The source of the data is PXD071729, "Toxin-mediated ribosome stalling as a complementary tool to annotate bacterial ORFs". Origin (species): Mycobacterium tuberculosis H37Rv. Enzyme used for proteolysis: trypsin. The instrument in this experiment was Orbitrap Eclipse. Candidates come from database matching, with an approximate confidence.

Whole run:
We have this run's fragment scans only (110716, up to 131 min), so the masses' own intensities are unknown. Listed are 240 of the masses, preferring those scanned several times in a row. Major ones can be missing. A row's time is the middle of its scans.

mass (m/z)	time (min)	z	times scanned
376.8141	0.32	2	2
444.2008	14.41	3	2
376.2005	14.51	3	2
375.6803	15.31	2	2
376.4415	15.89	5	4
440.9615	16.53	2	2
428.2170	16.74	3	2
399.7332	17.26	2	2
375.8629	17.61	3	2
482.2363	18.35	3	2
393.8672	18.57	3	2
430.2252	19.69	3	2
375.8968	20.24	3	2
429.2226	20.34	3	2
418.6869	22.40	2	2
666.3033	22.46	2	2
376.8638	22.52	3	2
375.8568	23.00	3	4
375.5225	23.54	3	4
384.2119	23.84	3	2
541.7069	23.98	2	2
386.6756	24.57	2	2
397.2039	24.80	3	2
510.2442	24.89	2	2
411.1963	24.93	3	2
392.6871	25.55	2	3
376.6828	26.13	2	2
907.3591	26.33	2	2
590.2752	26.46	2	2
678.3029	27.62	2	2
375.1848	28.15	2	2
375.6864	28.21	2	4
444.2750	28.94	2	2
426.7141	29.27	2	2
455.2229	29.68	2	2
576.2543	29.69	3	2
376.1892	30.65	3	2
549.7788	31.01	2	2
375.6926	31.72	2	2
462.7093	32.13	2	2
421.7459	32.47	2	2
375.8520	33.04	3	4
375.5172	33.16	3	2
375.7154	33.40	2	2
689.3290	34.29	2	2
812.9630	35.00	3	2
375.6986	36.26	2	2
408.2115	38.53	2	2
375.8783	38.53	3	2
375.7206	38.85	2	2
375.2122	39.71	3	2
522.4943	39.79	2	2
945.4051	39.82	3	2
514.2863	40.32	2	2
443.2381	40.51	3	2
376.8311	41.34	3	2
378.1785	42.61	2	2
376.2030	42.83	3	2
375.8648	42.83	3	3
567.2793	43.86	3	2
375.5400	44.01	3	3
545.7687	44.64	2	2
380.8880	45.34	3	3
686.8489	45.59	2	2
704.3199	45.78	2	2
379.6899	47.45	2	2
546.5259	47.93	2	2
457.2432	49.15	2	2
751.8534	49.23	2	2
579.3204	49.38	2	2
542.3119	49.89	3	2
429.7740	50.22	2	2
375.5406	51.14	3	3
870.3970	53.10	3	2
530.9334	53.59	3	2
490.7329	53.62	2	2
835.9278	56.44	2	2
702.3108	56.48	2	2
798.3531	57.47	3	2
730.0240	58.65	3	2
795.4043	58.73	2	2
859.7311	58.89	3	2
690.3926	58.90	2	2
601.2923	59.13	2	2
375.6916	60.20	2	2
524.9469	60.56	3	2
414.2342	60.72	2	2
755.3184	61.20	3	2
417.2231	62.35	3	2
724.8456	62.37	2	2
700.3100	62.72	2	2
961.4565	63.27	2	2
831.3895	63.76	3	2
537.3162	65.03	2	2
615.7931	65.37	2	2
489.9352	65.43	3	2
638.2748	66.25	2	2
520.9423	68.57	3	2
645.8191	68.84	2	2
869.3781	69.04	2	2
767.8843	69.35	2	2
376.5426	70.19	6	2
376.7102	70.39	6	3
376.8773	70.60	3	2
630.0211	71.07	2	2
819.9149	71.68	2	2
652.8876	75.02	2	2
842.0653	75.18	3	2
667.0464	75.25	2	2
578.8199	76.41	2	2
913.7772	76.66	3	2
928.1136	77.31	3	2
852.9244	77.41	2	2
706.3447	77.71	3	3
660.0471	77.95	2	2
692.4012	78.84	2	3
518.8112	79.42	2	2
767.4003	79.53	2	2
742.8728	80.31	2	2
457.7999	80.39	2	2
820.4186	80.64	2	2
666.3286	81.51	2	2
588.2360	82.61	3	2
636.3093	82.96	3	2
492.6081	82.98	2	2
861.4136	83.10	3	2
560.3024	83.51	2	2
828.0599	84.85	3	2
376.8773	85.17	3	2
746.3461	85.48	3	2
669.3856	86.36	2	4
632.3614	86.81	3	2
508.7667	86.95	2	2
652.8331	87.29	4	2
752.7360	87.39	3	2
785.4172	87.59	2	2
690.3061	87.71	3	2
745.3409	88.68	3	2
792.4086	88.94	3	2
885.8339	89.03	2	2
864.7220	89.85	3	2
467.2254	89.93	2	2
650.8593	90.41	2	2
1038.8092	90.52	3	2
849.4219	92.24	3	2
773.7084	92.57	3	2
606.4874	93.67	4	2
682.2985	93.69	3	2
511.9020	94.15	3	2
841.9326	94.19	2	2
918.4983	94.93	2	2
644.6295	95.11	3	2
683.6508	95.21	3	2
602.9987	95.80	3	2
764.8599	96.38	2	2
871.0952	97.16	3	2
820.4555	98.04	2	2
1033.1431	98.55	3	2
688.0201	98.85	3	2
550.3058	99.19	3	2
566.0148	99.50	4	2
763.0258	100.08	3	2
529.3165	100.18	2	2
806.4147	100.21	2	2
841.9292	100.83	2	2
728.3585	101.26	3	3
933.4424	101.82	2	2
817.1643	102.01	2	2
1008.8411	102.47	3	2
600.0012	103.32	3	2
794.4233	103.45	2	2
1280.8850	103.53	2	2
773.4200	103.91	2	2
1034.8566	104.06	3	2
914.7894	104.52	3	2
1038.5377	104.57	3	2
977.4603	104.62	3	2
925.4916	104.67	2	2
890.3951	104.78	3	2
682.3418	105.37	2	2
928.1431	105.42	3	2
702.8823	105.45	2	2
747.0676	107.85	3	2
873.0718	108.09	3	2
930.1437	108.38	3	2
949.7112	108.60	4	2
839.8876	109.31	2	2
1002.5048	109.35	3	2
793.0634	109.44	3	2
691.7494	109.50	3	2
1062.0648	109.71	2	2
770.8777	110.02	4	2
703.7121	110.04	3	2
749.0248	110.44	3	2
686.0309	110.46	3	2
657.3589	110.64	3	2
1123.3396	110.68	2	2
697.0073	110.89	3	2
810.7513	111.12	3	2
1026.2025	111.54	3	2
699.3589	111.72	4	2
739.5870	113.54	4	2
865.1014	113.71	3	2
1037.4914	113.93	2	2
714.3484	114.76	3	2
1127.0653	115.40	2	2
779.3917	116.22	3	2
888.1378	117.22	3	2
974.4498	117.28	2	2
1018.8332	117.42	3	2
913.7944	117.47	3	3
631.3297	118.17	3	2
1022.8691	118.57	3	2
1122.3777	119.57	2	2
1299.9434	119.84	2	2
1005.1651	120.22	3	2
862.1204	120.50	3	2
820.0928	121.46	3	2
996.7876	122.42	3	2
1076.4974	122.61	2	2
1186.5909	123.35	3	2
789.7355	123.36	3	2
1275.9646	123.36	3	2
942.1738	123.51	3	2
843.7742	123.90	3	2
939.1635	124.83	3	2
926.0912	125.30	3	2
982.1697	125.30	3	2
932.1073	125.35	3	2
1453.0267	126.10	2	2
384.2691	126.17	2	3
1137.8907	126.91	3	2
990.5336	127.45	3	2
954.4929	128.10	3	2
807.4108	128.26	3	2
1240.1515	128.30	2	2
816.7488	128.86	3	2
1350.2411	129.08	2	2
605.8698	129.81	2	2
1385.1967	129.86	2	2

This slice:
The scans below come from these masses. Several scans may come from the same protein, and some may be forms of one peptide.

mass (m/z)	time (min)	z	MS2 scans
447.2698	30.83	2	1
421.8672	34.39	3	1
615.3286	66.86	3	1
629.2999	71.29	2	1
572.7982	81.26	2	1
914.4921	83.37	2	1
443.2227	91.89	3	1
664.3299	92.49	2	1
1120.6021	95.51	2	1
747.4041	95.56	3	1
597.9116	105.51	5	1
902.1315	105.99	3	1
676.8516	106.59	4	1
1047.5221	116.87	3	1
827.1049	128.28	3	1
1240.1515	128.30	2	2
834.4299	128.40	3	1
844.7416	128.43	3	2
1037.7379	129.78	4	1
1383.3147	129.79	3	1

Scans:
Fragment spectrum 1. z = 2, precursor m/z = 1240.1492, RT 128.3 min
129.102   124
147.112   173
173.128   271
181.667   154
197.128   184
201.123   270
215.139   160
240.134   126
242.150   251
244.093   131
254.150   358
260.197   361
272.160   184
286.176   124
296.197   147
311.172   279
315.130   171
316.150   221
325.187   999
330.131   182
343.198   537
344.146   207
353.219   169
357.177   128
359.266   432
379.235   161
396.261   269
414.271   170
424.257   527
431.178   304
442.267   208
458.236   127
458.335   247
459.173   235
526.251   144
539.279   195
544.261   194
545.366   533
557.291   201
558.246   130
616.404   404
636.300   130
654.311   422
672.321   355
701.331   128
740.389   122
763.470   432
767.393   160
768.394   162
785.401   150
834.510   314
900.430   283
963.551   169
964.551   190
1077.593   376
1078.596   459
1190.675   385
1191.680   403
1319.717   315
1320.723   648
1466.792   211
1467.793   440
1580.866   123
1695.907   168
Proposed peptides:
1. AGLTVDDIDLFELNEAFASVVLK (prob. 99%)
Protein: Putative acyltransferase Rv0859 (fadA, O53871)
Ions assigned: y1 = 147.112, y2 = 260.197, y3 = 359.266, y4 = 458.335, y5 = 545.366, y6 = 616.404, y7 = 763.470, y8 = 834.510, y9 = 963.551, y10 = 1077.593, y11 = 1190.675, y12 = 1319.717, y13 = 1466.792, b3 = 242.150, b4 = 343.198, b5 = 442.267, b6 = 557.291, b7 = 672.321, b8 = 785.401, b9 = 900.430, y1-H2O = 129.102, b4-H2O = 325.187, b5-H2O = 424.257, b6-H2O = 539.279, b7-H2O = 654.311, b8-H2O = 767.393, a5 = 414.271, internal TV-CO = 173.128, internal LT-H2O = 197.128, internal TV = 201.123, internal LT = 215.139, internal NE = 244.093, internal GLT-H2O = 254.150, internal GLT = 272.160, internal SVV = 286.176, internal NEA = 315.130, internal TVD = 316.150, internal VDD = 330.131, internal DDI = 344.146, internal ELN = 357.177, internal TVDD = 431.178, internal DDID = 459.173, y9 iso1 = 964.551, y10 iso1 = 1078.596, y11 iso1 = 1191.680

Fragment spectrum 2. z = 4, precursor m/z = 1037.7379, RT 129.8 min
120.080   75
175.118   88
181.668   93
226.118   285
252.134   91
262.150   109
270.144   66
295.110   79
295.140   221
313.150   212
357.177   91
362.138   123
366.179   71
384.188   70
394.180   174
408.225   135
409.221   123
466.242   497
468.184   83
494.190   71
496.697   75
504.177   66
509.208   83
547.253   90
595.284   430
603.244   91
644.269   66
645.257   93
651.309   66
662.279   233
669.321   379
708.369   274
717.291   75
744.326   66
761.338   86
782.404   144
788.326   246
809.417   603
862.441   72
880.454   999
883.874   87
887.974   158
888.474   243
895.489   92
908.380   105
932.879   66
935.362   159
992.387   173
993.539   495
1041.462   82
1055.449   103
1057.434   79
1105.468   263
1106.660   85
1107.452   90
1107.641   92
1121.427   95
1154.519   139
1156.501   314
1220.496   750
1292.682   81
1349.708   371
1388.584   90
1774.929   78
Proposed peptides:
1. VPMGSDGGAM[+31.9898]GLDPATNYDVM[+15.9949]FVPQSIGADLIATIEGFSR (prob. 35%)
Protein: Putative acyltransferase Rv0859 (fadA, O53871), if the peptide is right
Ions assigned: y1 = 175.118, y2 = 262.150, y3 = 409.221, y4 = 466.242, y5 = 595.284, y6 = 708.369, y7 = 809.417, y8 = 880.454, y9 = 993.539, y12 = 1292.682, y13 = 1349.708, y17 = 1774.929, y17++ = 887.974, b7 = 644.269, b10 = 935.362, b11 = 992.387, b12 = 1105.468, b13 = 1220.496, b15 = 1388.584, y8-H2O = 862.441, internal PQ = 226.118, internal PAT-H2O = 252.134, internal PAT = 270.144, internal M[+15.9949]F = 295.110, internal PQS-H2O = 295.140, internal PQS = 313.150, internal IGAD = 357.177, internal DVM[+15.9949] = 362.138, internal PATN = 384.188, internal VM[+15.9949]F = 394.180, internal TNYD = 494.190, internal DVM[+15.9949]F = 509.208, internal PATNY = 547.253, internal PATNYD = 662.279, F immonium = 120.080, y17++ iso1 = 888.474

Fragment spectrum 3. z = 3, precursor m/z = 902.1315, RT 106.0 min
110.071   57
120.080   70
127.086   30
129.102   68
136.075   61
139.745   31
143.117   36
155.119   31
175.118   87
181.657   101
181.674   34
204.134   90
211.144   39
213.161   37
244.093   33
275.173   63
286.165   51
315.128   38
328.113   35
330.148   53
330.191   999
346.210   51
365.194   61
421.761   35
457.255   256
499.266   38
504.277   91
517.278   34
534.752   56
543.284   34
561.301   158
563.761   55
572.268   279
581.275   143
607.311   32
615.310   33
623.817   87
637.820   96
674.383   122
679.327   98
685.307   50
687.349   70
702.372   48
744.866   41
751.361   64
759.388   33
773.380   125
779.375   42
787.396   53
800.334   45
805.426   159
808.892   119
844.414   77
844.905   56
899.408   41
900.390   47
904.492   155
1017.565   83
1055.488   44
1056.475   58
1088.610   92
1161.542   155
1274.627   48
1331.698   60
Proposed peptides:
1. INHVHTGGNSSGIVDGAALVMIGSAAAGK (prob. 99%)
Protein: Putative acyltransferase Rv0859 (fadA, O53871)
Ions assigned: y2 = 204.134, y3 = 275.173, y4 = 346.210, y6 = 504.277, y7 = 561.301, y8 = 674.383, y9 = 805.426, y10 = 904.492, y11 = 1017.565, y12 = 1088.610, y15 = 1331.698, b3 = 365.194, b6 = 702.372, b7 = 759.388, b12 = 1161.542, b12++ = 581.275, b13 = 1274.627, b13++ = 637.820, b14++ = 687.349, b15++ = 744.866, b16++ = 773.380, b17++ = 808.892, b18++ = 844.414, y1-H2O = 129.102, y7-H2O = 543.284, b12-H2O++ = 572.268, internal IV = 213.161, internal DGA = 244.093, internal DGAA = 315.128, H immonium = 110.071

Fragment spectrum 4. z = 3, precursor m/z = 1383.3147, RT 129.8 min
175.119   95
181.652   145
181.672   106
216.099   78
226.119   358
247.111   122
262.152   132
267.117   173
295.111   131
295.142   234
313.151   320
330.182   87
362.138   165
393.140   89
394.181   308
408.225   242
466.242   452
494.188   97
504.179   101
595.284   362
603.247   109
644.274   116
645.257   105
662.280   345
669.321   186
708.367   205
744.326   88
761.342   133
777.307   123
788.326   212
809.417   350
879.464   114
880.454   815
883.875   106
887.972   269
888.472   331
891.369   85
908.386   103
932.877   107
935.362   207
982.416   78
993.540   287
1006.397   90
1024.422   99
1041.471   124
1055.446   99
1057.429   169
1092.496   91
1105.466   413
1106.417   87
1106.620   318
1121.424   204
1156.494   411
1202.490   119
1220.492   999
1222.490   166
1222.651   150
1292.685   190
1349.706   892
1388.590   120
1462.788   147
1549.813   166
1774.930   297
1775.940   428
Proposed peptides:
1. VPMGSDGGAM[+31.9898]GLDPATNYDVM[+15.9949]FVPQSIGADLIATIEGFSR (prob. 35%)
Protein: Putative acyltransferase Rv0859 (fadA, O53871), if the peptide is right
Ions assigned: y1 = 175.119, y2 = 262.152, y4 = 466.242, y5 = 595.284, y6 = 708.367, y7 = 809.417, y8 = 880.454, y9 = 993.540, y10 = 1106.620, y12 = 1292.685, y13 = 1349.706, y14 = 1462.788, y15 = 1549.813, y17 = 1774.930, y17++ = 887.972, b7 = 644.274, b10 = 935.362, b12 = 1105.466, b13 = 1220.492, b15 = 1388.590, y17-NH3++ = 879.464, b13-H2O = 1202.490, internal TN = 216.099, internal PQ = 226.119, internal VM[+15.9949] = 247.111, internal M[+15.9949]F-CO = 267.117, internal M[+15.9949]F = 295.111, internal PQS-H2O = 295.142, internal PQS = 313.151, internal DVM[+15.9949] = 362.138, internal NYD = 393.140, internal VM[+15.9949]F = 394.181, internal TNYD = 494.188, internal PATNYD = 662.280, y17++ iso1 = 888.472, y17 iso1 = 1775.940

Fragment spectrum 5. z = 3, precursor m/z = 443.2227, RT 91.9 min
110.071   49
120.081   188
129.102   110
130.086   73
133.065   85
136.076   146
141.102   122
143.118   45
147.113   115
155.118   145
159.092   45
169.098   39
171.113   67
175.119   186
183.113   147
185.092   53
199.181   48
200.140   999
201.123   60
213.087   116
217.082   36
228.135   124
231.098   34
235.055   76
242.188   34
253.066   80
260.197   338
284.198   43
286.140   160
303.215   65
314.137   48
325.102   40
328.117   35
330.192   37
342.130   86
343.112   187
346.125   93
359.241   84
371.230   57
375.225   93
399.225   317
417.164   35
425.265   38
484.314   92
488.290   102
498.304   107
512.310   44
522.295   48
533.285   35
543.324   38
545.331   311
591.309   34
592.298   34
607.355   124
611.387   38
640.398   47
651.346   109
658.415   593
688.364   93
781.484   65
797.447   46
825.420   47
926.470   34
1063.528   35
Proposed peptides:
1. SEEAFIYEAIR (prob. 90%)
Protein: Putative acyltransferase Rv0859 (fadA, O53871)
Ions assigned: y1 = 175.119, y3 = 359.241, y4 = 488.290, y5 = 651.346, b2 = 217.082, b3 = 346.125, b4 = 417.164, b3-H2O = 328.117, F immonium = 120.081, Y immonium = 136.076
Probable co-eluting peptide: SGALPALVHTHPSETVR (4+), giving y5 = 591.309, y6 = 688.364, y7 = 825.420, y8 = 926.470, y9 = 1063.528

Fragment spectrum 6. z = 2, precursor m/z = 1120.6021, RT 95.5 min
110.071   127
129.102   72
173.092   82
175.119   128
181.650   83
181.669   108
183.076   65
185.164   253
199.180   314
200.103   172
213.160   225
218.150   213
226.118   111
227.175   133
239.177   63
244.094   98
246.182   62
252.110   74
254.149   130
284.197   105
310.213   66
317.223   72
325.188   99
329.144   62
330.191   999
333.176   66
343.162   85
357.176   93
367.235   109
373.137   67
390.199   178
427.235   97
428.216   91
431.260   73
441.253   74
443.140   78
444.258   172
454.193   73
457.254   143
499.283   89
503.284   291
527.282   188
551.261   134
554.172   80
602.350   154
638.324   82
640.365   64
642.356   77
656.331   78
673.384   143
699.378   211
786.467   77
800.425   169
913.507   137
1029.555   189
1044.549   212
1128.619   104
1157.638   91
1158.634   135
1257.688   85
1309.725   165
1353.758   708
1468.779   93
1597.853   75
Proposed peptides:
1. IVATATSGADPVIMLTGPTPATR (prob. 99%)
Protein: Putative acyltransferase Rv0859 (fadA, O53871)
Ions assigned: y1 = 175.119, y4 = 444.258, y6 = 642.356, y7 = 699.378, y8 = 800.425, y9 = 913.507, y10 = 1044.549, y11 = 1157.638, y13 = 1353.758, y14 = 1468.779, b2 = 213.160, b3 = 284.197, b4-H2O = 367.235, a2 = 185.164, internal GAD = 244.094, internal PVI = 310.213, internal TGPT = 357.176, internal PVIM = 441.253
Probable co-eluting peptide: IIAQEDDTVEVGGELAVIGDAK (2+), giving y2 = 218.150, b2 = 227.175, y3 = 333.176, y4 = 390.199, y5 = 503.284, y6 = 602.350, y7 = 673.384, y8 = 786.467, y11 = 1029.555, y12 = 1128.619

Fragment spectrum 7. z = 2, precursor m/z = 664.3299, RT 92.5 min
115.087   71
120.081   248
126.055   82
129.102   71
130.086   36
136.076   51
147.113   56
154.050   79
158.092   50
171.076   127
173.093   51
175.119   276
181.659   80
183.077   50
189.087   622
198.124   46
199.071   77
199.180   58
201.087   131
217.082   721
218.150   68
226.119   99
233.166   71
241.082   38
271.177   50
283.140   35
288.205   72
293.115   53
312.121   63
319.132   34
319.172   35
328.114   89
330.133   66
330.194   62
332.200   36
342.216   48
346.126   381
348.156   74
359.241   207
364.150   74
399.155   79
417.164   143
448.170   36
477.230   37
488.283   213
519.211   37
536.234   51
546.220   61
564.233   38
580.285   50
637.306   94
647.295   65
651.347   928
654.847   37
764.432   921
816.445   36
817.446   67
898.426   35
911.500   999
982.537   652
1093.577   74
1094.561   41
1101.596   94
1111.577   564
Same neutral mass as scan 5, at another charge. Recurring here: that scan's b2, b3, b4, y1, y3, y4 and y5.
Proposed peptides:
1. SEEAFIYEAIR (prob. 99%)
Protein: Putative acyltransferase Rv0859 (fadA, O53871)
Ions assigned: y1 = 175.119, y2 = 288.205, y3 = 359.241, y4 = 488.283, y5 = 651.347, y6 = 764.432, y7 = 911.500, y8 = 982.537, y9 = 1111.577, b2 = 217.082, b3 = 346.126, b4 = 417.164, b5 = 564.233, y1-NH3 = 158.092, y2-NH3 = 271.177, y3-NH3 = 342.216, y9-H2O = 1093.577, y9-NH3 = 1094.561, b2-H2O = 199.071, b3-H2O = 328.114, b4-H2O = 399.155, b5-H2O = 546.220, a2 = 189.087, a5 = 536.234, internal EA-CO = 173.093, internal EA-H2O = 183.077, internal EA = 201.087, internal YE = 293.115, internal EEA-H2O = 312.121, internal EEA = 330.133, internal AFI = 332.200, internal EAF = 348.156, internal YEA = 364.150, F immonium = 120.081, Y immonium = 136.076

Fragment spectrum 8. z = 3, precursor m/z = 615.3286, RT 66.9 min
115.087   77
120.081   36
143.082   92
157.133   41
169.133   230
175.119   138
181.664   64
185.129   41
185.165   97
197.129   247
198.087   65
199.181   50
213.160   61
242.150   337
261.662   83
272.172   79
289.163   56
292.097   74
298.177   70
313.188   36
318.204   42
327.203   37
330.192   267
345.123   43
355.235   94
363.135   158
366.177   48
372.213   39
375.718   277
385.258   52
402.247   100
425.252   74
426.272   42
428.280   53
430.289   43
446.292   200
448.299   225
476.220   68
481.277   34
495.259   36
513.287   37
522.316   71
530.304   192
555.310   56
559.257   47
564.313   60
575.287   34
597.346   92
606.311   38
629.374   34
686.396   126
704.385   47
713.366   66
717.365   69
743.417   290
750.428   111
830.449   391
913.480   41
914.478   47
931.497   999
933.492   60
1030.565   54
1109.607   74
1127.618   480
Proposed peptides:
1. AAVLASGM[+15.9949]PVTSGGVQLNR (prob. 99%)
Protein: Putative acyltransferase Rv0859 (fadA, O53871)
Ions assigned: y1 = 175.119, y2 = 289.163, y3 = 402.247, y4 = 530.304, y5 = 629.374, y6 = 686.396, y7 = 743.417, y7++ = 372.213, y8 = 830.449, y9 = 931.497, y10 = 1030.565, y11 = 1127.618, y11++ = 564.313, b2 = 143.082, b3 = 242.150, b4 = 355.235, b5 = 426.272, b8 = 717.365, b10 = 913.480, y9-NH3 = 914.478, y11-H2O = 1109.607, y11-H2O++ = 555.310, a2 = 115.087, internal LA-CO = 157.133, internal PV-CO = 169.133, internal LA = 185.129, internal VL-CO = 185.165, internal PV = 197.129, internal VL = 213.160, internal SGM[+15.9949] = 292.097, internal PVT = 298.177, internal ASGM[+15.9949] = 363.135

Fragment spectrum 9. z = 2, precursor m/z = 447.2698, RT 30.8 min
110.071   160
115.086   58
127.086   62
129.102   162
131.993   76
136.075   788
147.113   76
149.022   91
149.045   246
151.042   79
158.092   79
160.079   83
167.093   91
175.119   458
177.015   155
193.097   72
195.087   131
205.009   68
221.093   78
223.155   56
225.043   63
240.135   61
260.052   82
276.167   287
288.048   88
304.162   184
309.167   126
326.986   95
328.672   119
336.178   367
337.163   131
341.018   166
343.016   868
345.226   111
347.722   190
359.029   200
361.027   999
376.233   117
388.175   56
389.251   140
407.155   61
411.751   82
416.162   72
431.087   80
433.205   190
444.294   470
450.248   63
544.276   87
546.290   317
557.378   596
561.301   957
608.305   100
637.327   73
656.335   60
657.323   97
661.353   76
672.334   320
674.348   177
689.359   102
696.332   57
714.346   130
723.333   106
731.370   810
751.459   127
Proposed peptides:
1. AAGHIVAVR (prob. 99%)
Protein: Pyridoxal 5'-phosphate synthase subunit PdxT (pdxT, P9WII7)
Ions assigned: y1 = 175.119, y3 = 345.226, y4 = 444.294, y5 = 557.378, y6++ = 347.722, y7 = 751.459, y7++ = 376.233, y8++ = 411.751, b4 = 337.163, b5 = 450.248, y1-NH3 = 158.092, b4-H2O++ = 160.079, a2 = 115.086, a4 = 309.167, H immonium = 110.071
Probable co-eluting peptide: YGQLEER (2+), giving b2 = 221.093, y2 = 304.162, y3 = 433.205, y4 = 546.290, y5 = 674.348, y6 = 731.370

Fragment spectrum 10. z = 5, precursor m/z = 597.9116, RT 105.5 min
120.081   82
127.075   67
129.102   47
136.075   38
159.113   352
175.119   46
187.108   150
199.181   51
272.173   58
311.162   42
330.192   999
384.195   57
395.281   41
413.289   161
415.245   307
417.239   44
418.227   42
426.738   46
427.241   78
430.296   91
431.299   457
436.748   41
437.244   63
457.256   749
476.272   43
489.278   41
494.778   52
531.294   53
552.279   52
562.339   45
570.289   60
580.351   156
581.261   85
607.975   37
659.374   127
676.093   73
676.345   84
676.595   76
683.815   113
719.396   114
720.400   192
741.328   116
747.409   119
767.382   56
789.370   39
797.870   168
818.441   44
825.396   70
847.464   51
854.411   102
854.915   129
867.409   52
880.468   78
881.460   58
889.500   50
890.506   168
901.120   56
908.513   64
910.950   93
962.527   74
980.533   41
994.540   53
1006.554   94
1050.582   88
Proposed peptides:
1. SVVPVRDQNGLLILDHDEHMRPDTTK (prob. 60%)
Protein: Putative acyltransferase Rv0859 (fadA, O53871), if the peptide is right
Ions assigned: y11++ = 683.815, y12++ = 741.328, y13++ = 797.870, y14++ = 854.411, y15++ = 910.950, b2 = 187.108, y1-H2O = 129.102, a2 = 159.113, y14++ iso1 = 854.915

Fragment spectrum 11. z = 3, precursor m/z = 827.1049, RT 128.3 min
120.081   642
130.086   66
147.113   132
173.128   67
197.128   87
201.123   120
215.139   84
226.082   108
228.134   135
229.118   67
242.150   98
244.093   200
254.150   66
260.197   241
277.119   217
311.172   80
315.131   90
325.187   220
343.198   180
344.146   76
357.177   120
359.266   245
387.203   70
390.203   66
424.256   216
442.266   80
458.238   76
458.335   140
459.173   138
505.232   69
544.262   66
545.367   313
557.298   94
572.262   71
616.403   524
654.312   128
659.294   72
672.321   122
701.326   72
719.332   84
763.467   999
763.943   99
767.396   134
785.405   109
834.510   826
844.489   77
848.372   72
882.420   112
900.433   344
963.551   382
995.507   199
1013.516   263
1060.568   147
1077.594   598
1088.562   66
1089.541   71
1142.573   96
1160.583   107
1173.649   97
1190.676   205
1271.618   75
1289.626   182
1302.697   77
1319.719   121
Same neutral mass as scan 1, at another charge and at about the same time. The peaks in common include that scan's y5, y6, y7, y8, y9, y10, y11 and y12.
Proposed peptides:
1. AGLTVDDIDLFELNEAFASVVLK (prob. 99%)
Protein: Putative acyltransferase Rv0859 (fadA, O53871)
Ions assigned: y1 = 147.113, y2 = 260.197, y3 = 359.266, y4 = 458.335, y5 = 545.367, y6 = 616.403, y7 = 763.467, y8 = 834.510, y9 = 963.551, y10 = 1077.594, y11 = 1190.676, y12 = 1319.719, b3 = 242.150, b4 = 343.198, b5 = 442.266, b6 = 557.298, b7 = 672.321, b8 = 785.405, b9 = 900.433, b10 = 1013.516, b11 = 1160.583, b12 = 1289.626, y1-NH3 = 130.086, y10-NH3 = 1060.568, y11-NH3 = 1173.649, y12-NH3 = 1302.697, b4-H2O = 325.187, b5-H2O = 424.256, b7-H2O = 654.312, b8-H2O = 767.396, b9-H2O = 882.420, b10-H2O = 995.507, b11-H2O = 1142.573, b12-H2O = 1271.618, internal TV-CO = 173.128, internal LT-H2O = 197.128, internal TV = 201.123, internal LT = 215.139, internal NE-H2O = 226.082, internal LN = 228.134, internal DI = 229.118, internal NE = 244.093, internal FE = 277.119, internal NEA = 315.131, internal DDI = 344.146, internal ELN = 357.177, internal LFE = 390.203, internal DDID = 459.173, internal DLFE = 505.232, F immonium = 120.081

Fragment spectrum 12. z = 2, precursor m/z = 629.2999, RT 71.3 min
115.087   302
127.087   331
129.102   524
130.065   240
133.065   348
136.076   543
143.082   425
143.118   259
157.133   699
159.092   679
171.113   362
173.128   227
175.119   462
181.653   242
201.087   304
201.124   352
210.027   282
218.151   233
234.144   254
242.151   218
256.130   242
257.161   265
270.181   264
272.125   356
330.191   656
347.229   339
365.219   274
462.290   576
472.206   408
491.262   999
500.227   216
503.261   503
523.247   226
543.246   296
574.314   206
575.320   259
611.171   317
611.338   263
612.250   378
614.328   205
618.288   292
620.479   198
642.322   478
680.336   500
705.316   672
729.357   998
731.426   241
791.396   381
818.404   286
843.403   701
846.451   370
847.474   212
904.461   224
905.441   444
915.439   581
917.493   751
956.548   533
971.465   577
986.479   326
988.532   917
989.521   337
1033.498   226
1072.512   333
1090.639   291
Proposed peptides:
1. AAEAWSGGYFAK (prob. 99%)
Protein: Putative acyltransferase Rv0859 (fadA, O53871)
Ions assigned: y2 = 218.151, y3 = 365.219, y6 = 642.322, y7 = 729.357, y8 = 915.439, y9 = 986.479, b2 = 143.082, b3 = 272.125, y1-H2O = 129.102, y2-NH3 = 201.124, a2 = 115.087, Y immonium = 136.076, W immonium = 159.092
Probable co-eluting peptide: LGVAADDVAVISK (2+), giving b2 = 171.113, y2 = 234.144, b3 = 270.181, y3 = 347.229, y9 = 917.493, y10 = 988.532

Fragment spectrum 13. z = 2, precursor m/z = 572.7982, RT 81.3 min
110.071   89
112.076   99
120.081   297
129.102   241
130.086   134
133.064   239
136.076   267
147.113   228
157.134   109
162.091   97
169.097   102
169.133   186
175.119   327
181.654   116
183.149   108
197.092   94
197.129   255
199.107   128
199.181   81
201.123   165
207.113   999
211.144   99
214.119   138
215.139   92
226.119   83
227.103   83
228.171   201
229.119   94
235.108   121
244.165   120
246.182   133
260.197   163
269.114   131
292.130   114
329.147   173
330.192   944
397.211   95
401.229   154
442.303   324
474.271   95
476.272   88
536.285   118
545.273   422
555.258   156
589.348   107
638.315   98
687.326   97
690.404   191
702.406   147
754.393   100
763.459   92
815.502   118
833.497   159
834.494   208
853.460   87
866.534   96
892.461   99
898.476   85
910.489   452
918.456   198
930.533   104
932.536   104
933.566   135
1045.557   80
Proposed peptides:
1. SFGYTLTDIK (prob. 99%)
Protein: SRPBCC family protein (Rv1060, O53408)
Ions assigned: y1 = 147.113, y2 = 260.197, y4 = 476.272, y6 = 690.404, y7 = 853.460, y8 = 910.489, b2 = 235.108, b3 = 292.130, y1-H2O = 129.102, y1-NH3 = 130.086, a2 = 207.113, F immonium = 120.081, Y immonium = 136.076

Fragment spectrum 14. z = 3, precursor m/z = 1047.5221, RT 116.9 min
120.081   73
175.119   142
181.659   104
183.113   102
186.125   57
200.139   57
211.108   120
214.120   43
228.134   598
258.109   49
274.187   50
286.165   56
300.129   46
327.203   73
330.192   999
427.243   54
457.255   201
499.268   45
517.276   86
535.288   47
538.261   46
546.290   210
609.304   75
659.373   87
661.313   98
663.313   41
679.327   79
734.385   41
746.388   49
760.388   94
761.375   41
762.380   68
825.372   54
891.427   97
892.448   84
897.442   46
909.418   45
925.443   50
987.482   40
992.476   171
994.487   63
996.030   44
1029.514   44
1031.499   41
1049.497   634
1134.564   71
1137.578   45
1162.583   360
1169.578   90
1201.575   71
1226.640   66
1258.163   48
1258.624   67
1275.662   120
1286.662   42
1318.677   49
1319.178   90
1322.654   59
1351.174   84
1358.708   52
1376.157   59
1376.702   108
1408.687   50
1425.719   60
Proposed peptides:
1. LNVNGGAIAM[+15.9949]GHPLGATGAM[+15.9949]ILGTMVDELER (prob. 90%)
Protein: Putative acyltransferase Rv0859 (fadA, O53871)
Ions assigned: y1 = 175.119, y4 = 546.290, y5 = 661.313, y6 = 760.388, y7 = 891.427, y8 = 992.476, y9 = 1049.497, y10 = 1162.583, y11 = 1275.662, y23++ = 1201.575, b2 = 228.134, b3 = 327.203, y9-H2O = 1031.499, y11-NH3 = 1258.624, y12-CH4SO = 1358.708, y23-CH4SO++ = 1169.578, b2-NH3 = 211.108, b6-NH3 = 538.261, b7-NH3 = 609.304, a2 = 200.139, internal NV-CO = 186.125, internal NV = 214.120, internal NGGA = 300.129

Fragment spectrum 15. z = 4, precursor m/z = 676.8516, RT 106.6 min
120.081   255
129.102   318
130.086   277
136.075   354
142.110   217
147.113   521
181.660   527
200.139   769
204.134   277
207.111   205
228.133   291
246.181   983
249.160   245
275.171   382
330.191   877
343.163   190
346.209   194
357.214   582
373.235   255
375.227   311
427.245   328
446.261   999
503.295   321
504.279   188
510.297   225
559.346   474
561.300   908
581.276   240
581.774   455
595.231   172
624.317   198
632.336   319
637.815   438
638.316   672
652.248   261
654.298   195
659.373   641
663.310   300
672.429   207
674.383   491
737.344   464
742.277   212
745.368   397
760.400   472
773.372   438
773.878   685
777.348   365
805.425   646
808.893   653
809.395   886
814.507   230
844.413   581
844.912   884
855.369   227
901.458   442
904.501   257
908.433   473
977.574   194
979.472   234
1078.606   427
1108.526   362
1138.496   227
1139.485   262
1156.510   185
The same neutral mass as scan 3, at another charge. The peaks in common include scan 3's y2, y3, y4, y6, y7, y8, y9 and y10.
Proposed peptides:
1. INHVHTGGNSSGIVDGAALVMIGSAAAGK (prob. 99%)
Protein: Putative acyltransferase Rv0859 (fadA, O53871)
Ions assigned: y1 = 147.113, y2 = 204.134, y3 = 275.171, y4 = 346.209, y6 = 504.279, y7 = 561.300, y8 = 674.383, y9 = 805.425, y10 = 904.501, b2 = 228.133, b12++ = 581.276, b13++ = 637.815, b16++ = 773.372, b17++ = 808.893, b18++ = 844.413, y1-H2O = 129.102, y1-NH3 = 130.086, a2 = 200.139, internal VDGA = 343.163, internal SGIV = 357.214, b13++ iso1 = 638.316, b16++ iso1 = 773.878, b17++ iso1 = 809.395, b18++ iso1 = 844.912
Probable co-eluting peptide: NHYPDDIEATIQEITGGR (3+), giving y5 = 503.295, y6 = 632.336, b6 = 742.277, y7 = 760.400, b7 = 855.369

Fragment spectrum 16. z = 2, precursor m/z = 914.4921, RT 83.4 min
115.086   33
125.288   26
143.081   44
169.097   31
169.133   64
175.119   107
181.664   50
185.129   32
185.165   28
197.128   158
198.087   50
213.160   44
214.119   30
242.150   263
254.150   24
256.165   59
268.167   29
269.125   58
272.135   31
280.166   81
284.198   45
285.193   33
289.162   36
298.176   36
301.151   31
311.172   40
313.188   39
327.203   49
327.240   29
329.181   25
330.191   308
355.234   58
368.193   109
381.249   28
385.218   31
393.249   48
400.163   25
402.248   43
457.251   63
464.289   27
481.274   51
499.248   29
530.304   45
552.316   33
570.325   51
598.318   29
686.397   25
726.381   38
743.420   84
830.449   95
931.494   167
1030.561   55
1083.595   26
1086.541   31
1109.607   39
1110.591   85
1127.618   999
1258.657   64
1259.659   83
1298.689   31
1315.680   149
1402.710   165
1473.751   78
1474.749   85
Against scan 8, this peptide measures about 15.99 Da lighter. The peaks in common include scan 8's y3, y4, y6, y7, y8, y9, y10 and y11.
Proposed peptides:
1. AAVLASGMPVTSGGVQLNR (prob. 99%)
Protein: Putative acyltransferase Rv0859 (fadA, O53871)
Ions assigned: y1 = 175.119, y2 = 289.162, y3 = 402.248, y4 = 530.304, y6 = 686.397, y7 = 743.420, y8 = 830.449, y9 = 931.494, y10 = 1030.561, y11 = 1127.618, y12 = 1258.657, y13 = 1315.680, y14 = 1402.710, y15 = 1473.751, b2 = 143.081, b3 = 242.150, b4 = 355.234, b7 = 570.325, b15 = 1298.689, y2-NH3 = 272.135, y3-NH3 = 385.218, y9-H2O++ = 457.251, y11-H2O = 1109.607, y11-NH3 = 1110.591, b7-H2O = 552.316, a2 = 115.086, a4 = 327.240, internal PV-CO = 169.133, internal LA = 185.129, internal VL-CO = 185.165, internal PV = 197.128, internal VL = 213.160, internal GGV = 214.119, internal PVT-H2O = 280.166, internal AVL = 284.198, internal PVT = 298.176, internal SGGV = 301.151, internal LASG = 329.181, internal PVTSGG = 499.248, y12 iso1 = 1259.659, y15 iso1 = 1474.749

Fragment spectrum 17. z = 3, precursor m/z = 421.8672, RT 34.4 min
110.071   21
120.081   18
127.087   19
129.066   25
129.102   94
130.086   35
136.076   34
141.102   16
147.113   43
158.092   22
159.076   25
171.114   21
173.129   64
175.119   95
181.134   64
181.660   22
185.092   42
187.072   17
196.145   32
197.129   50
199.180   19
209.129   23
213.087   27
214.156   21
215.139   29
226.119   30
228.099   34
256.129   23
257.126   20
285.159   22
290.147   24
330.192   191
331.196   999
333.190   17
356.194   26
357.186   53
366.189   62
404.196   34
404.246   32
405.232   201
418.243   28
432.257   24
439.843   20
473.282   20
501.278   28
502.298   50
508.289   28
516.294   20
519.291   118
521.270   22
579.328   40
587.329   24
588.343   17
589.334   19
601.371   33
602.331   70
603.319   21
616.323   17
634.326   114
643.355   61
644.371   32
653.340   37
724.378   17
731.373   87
Proposed peptides:
1. VDKDWDADATK (prob. 45%)
Protein: Probable sulfate-binding lipoprotein SubI (subI, P71744), if the peptide is right
Ions assigned: y1 = 147.113, y1-H2O = 129.102, y1-NH3 = 130.086

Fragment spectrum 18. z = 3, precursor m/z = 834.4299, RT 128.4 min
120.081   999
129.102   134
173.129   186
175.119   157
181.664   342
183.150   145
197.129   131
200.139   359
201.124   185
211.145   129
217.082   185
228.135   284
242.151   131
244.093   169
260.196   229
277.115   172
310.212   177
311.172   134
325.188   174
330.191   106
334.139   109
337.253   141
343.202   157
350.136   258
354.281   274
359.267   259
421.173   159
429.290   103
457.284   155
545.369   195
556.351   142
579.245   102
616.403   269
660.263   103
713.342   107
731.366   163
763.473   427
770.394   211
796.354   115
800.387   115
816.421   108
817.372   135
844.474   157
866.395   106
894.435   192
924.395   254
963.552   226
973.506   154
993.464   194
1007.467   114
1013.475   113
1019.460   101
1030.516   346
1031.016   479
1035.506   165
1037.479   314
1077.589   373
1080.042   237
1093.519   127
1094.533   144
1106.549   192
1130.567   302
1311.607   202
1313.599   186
Against scan 11, the neutral mass is about 21.97 Da heavier. Shared peaks include scan 11's b4, y2, y3, y5, y6, y7, y9 and y10. Moved by the same mass: scan 11's b10 to 1035.506, b12 to 1311.607.
Proposed peptides:
1. AGLTVDDIDLFELNEAFASVVLK plus a sodium ion in place of a proton (+21.982 Da), site not determined (prob. 90%)
Protein: Putative acyltransferase Rv0859 (fadA, O53871)
Ions assigned: y2 = 260.196, y3 = 359.267, y5 = 545.369, y6 = 616.403, y7 = 763.473, y9 = 963.552, y10 = 1077.589, y18++ = 1030.516, y19++ = 1080.042, y20++ = 1130.567, b3 = 242.151, b4 = 343.202, b10 = 1035.506, b12 = 1311.607, y1-H2O = 129.102, b4-H2O = 325.188, F immonium = 120.081, y18++ iso1 = 1031.016

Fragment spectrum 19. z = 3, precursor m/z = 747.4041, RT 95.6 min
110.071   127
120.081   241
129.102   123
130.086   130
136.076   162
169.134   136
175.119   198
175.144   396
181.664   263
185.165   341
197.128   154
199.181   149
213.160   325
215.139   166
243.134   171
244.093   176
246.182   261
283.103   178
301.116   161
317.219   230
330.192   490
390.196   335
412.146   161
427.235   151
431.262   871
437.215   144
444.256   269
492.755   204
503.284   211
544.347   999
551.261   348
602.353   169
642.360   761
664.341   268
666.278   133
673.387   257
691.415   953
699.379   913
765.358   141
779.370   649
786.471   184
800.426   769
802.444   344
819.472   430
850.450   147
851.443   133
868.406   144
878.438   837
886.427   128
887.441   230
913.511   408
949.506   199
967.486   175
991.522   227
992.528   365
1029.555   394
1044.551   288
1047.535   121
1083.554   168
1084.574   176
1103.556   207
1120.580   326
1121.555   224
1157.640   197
The same neutral mass as scan 6, at another charge and at about the same time. The peaks in common include scan 6's y1, y4, y6, y7, y8, y9, y10 and y11.
Proposed peptides:
1. IVATATSGADPVIMLTGPTPATR (prob. 90%)
Protein: Putative acyltransferase Rv0859 (fadA, O53871)
Ions assigned: y1 = 175.119, y4 = 444.256, y6 = 642.360, y7 = 699.379, y8 = 800.426, y9 = 913.511, y10 = 1044.551, y11 = 1157.640, b2 = 213.160, b10 = 887.441, a2 = 185.165, internal GAD = 244.093

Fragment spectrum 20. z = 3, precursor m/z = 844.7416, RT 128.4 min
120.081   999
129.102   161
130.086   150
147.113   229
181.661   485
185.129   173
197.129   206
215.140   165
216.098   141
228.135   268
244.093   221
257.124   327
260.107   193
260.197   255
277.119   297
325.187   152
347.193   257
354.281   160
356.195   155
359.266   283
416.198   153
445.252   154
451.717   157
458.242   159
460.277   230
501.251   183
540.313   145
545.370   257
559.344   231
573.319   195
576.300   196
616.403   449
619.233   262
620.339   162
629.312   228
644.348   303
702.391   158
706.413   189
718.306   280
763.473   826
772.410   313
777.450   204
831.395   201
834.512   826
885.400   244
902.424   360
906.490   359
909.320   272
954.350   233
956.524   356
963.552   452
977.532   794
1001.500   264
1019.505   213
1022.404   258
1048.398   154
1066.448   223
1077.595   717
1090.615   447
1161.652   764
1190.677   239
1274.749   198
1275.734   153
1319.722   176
Compared with scan 11, this peptide measures about 52.91 Da heavier. The peaks in common include scan 11's y5, y6, y7, y8, y9, y10, y11 and y12.
Proposed peptides:
1. AGLTVDDIDLFELNEAFASVVLK with an iron(III) ion in place of three protons (+52.911 Da); the site is not settled (prob. 90%)
Protein: Putative acyltransferase Rv0859 (fadA, O53871)
Ions assigned: y1 = 147.113, y2 = 260.197, y3 = 359.266, y5 = 545.370, y6 = 616.403, y7 = 763.473, y8 = 834.512, y9 = 963.552, y10 = 1077.595, y11 = 1190.677, y12 = 1319.722, y1-H2O = 129.102, y1-NH3 = 130.086, b4-H2O = 325.187, F immonium = 120.081

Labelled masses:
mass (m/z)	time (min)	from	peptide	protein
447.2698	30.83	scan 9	AAGHIVAVR	pdxT
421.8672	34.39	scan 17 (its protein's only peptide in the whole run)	VDKDWDADATK (only a guess)	subI, if the peptide is right (rests on one peptide)
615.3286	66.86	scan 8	AAVLASGM[+15.9949]PVTSGGVQLNR	fadA
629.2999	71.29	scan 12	AAEAWSGGYFAK	fadA
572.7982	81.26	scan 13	SFGYTLTDIK	SRPBCC family protein (O53408)
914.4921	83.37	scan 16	AAVLASGMPVTSGGVQLNR	fadA
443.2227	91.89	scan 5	SEEAFIYEAIR	fadA
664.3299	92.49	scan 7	SEEAFIYEAIR	fadA
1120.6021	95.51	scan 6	IVATATSGADPVIMLTGPTPATR	fadA
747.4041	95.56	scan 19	IVATATSGADPVIMLTGPTPATR	fadA
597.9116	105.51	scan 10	SVVPVRDQNGLLILDHDEHMRPDTTK (uncertain)	fadA, if the peptide is right
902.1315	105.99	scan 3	INHVHTGGNSSGIVDGAALVMIGSAAAGK	fadA
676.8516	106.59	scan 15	INHVHTGGNSSGIVDGAALVMIGSAAAGK	fadA
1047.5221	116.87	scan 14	LNVNGGAIAM[+15.9949]GHPLGATGAM[+15.9949]ILGTMVDELER	fadA
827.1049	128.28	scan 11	AGLTVDDIDLFELNEAFASVVLK	fadA
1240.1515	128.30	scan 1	AGLTVDDIDLFELNEAFASVVLK	fadA
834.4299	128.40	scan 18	AGLTVDDIDLFELNEAFASVVLK and a sodium ion in place of a proton (+21.982 Da), position not fixed by the fragments	fadA
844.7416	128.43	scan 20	AGLTVDDIDLFELNEAFASVVLK, carrying an iron(III) ion in place of three protons (+52.911 Da) at an undetermined site	fadA
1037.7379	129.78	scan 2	VPMGSDGGAM[+31.9898]GLDPATNYDVM[+15.9949]FVPQSIGADLIATIEGFSR (only a guess)	fadA, if the peptide is right
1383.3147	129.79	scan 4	VPMGSDGGAM[+31.9898]GLDPATNYDVM[+15.9949]FVPQSIGADLIATIEGFSR (only a guess)	fadA, if the peptide is right

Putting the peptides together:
- Scans 1, 3, 5, 6, 7, 8, 11, 12, 14, 15, 16, 18, 19 and 20: 7 peptides of Putative acyltransferase Rv0859 (fadA, O53871). These scans cover residues 2-12, 72-90, 178-189, 248-276, 286-308, 314-336 and 348-378 of its 403 residues. Scans 2, 4 and 10 may belong here too.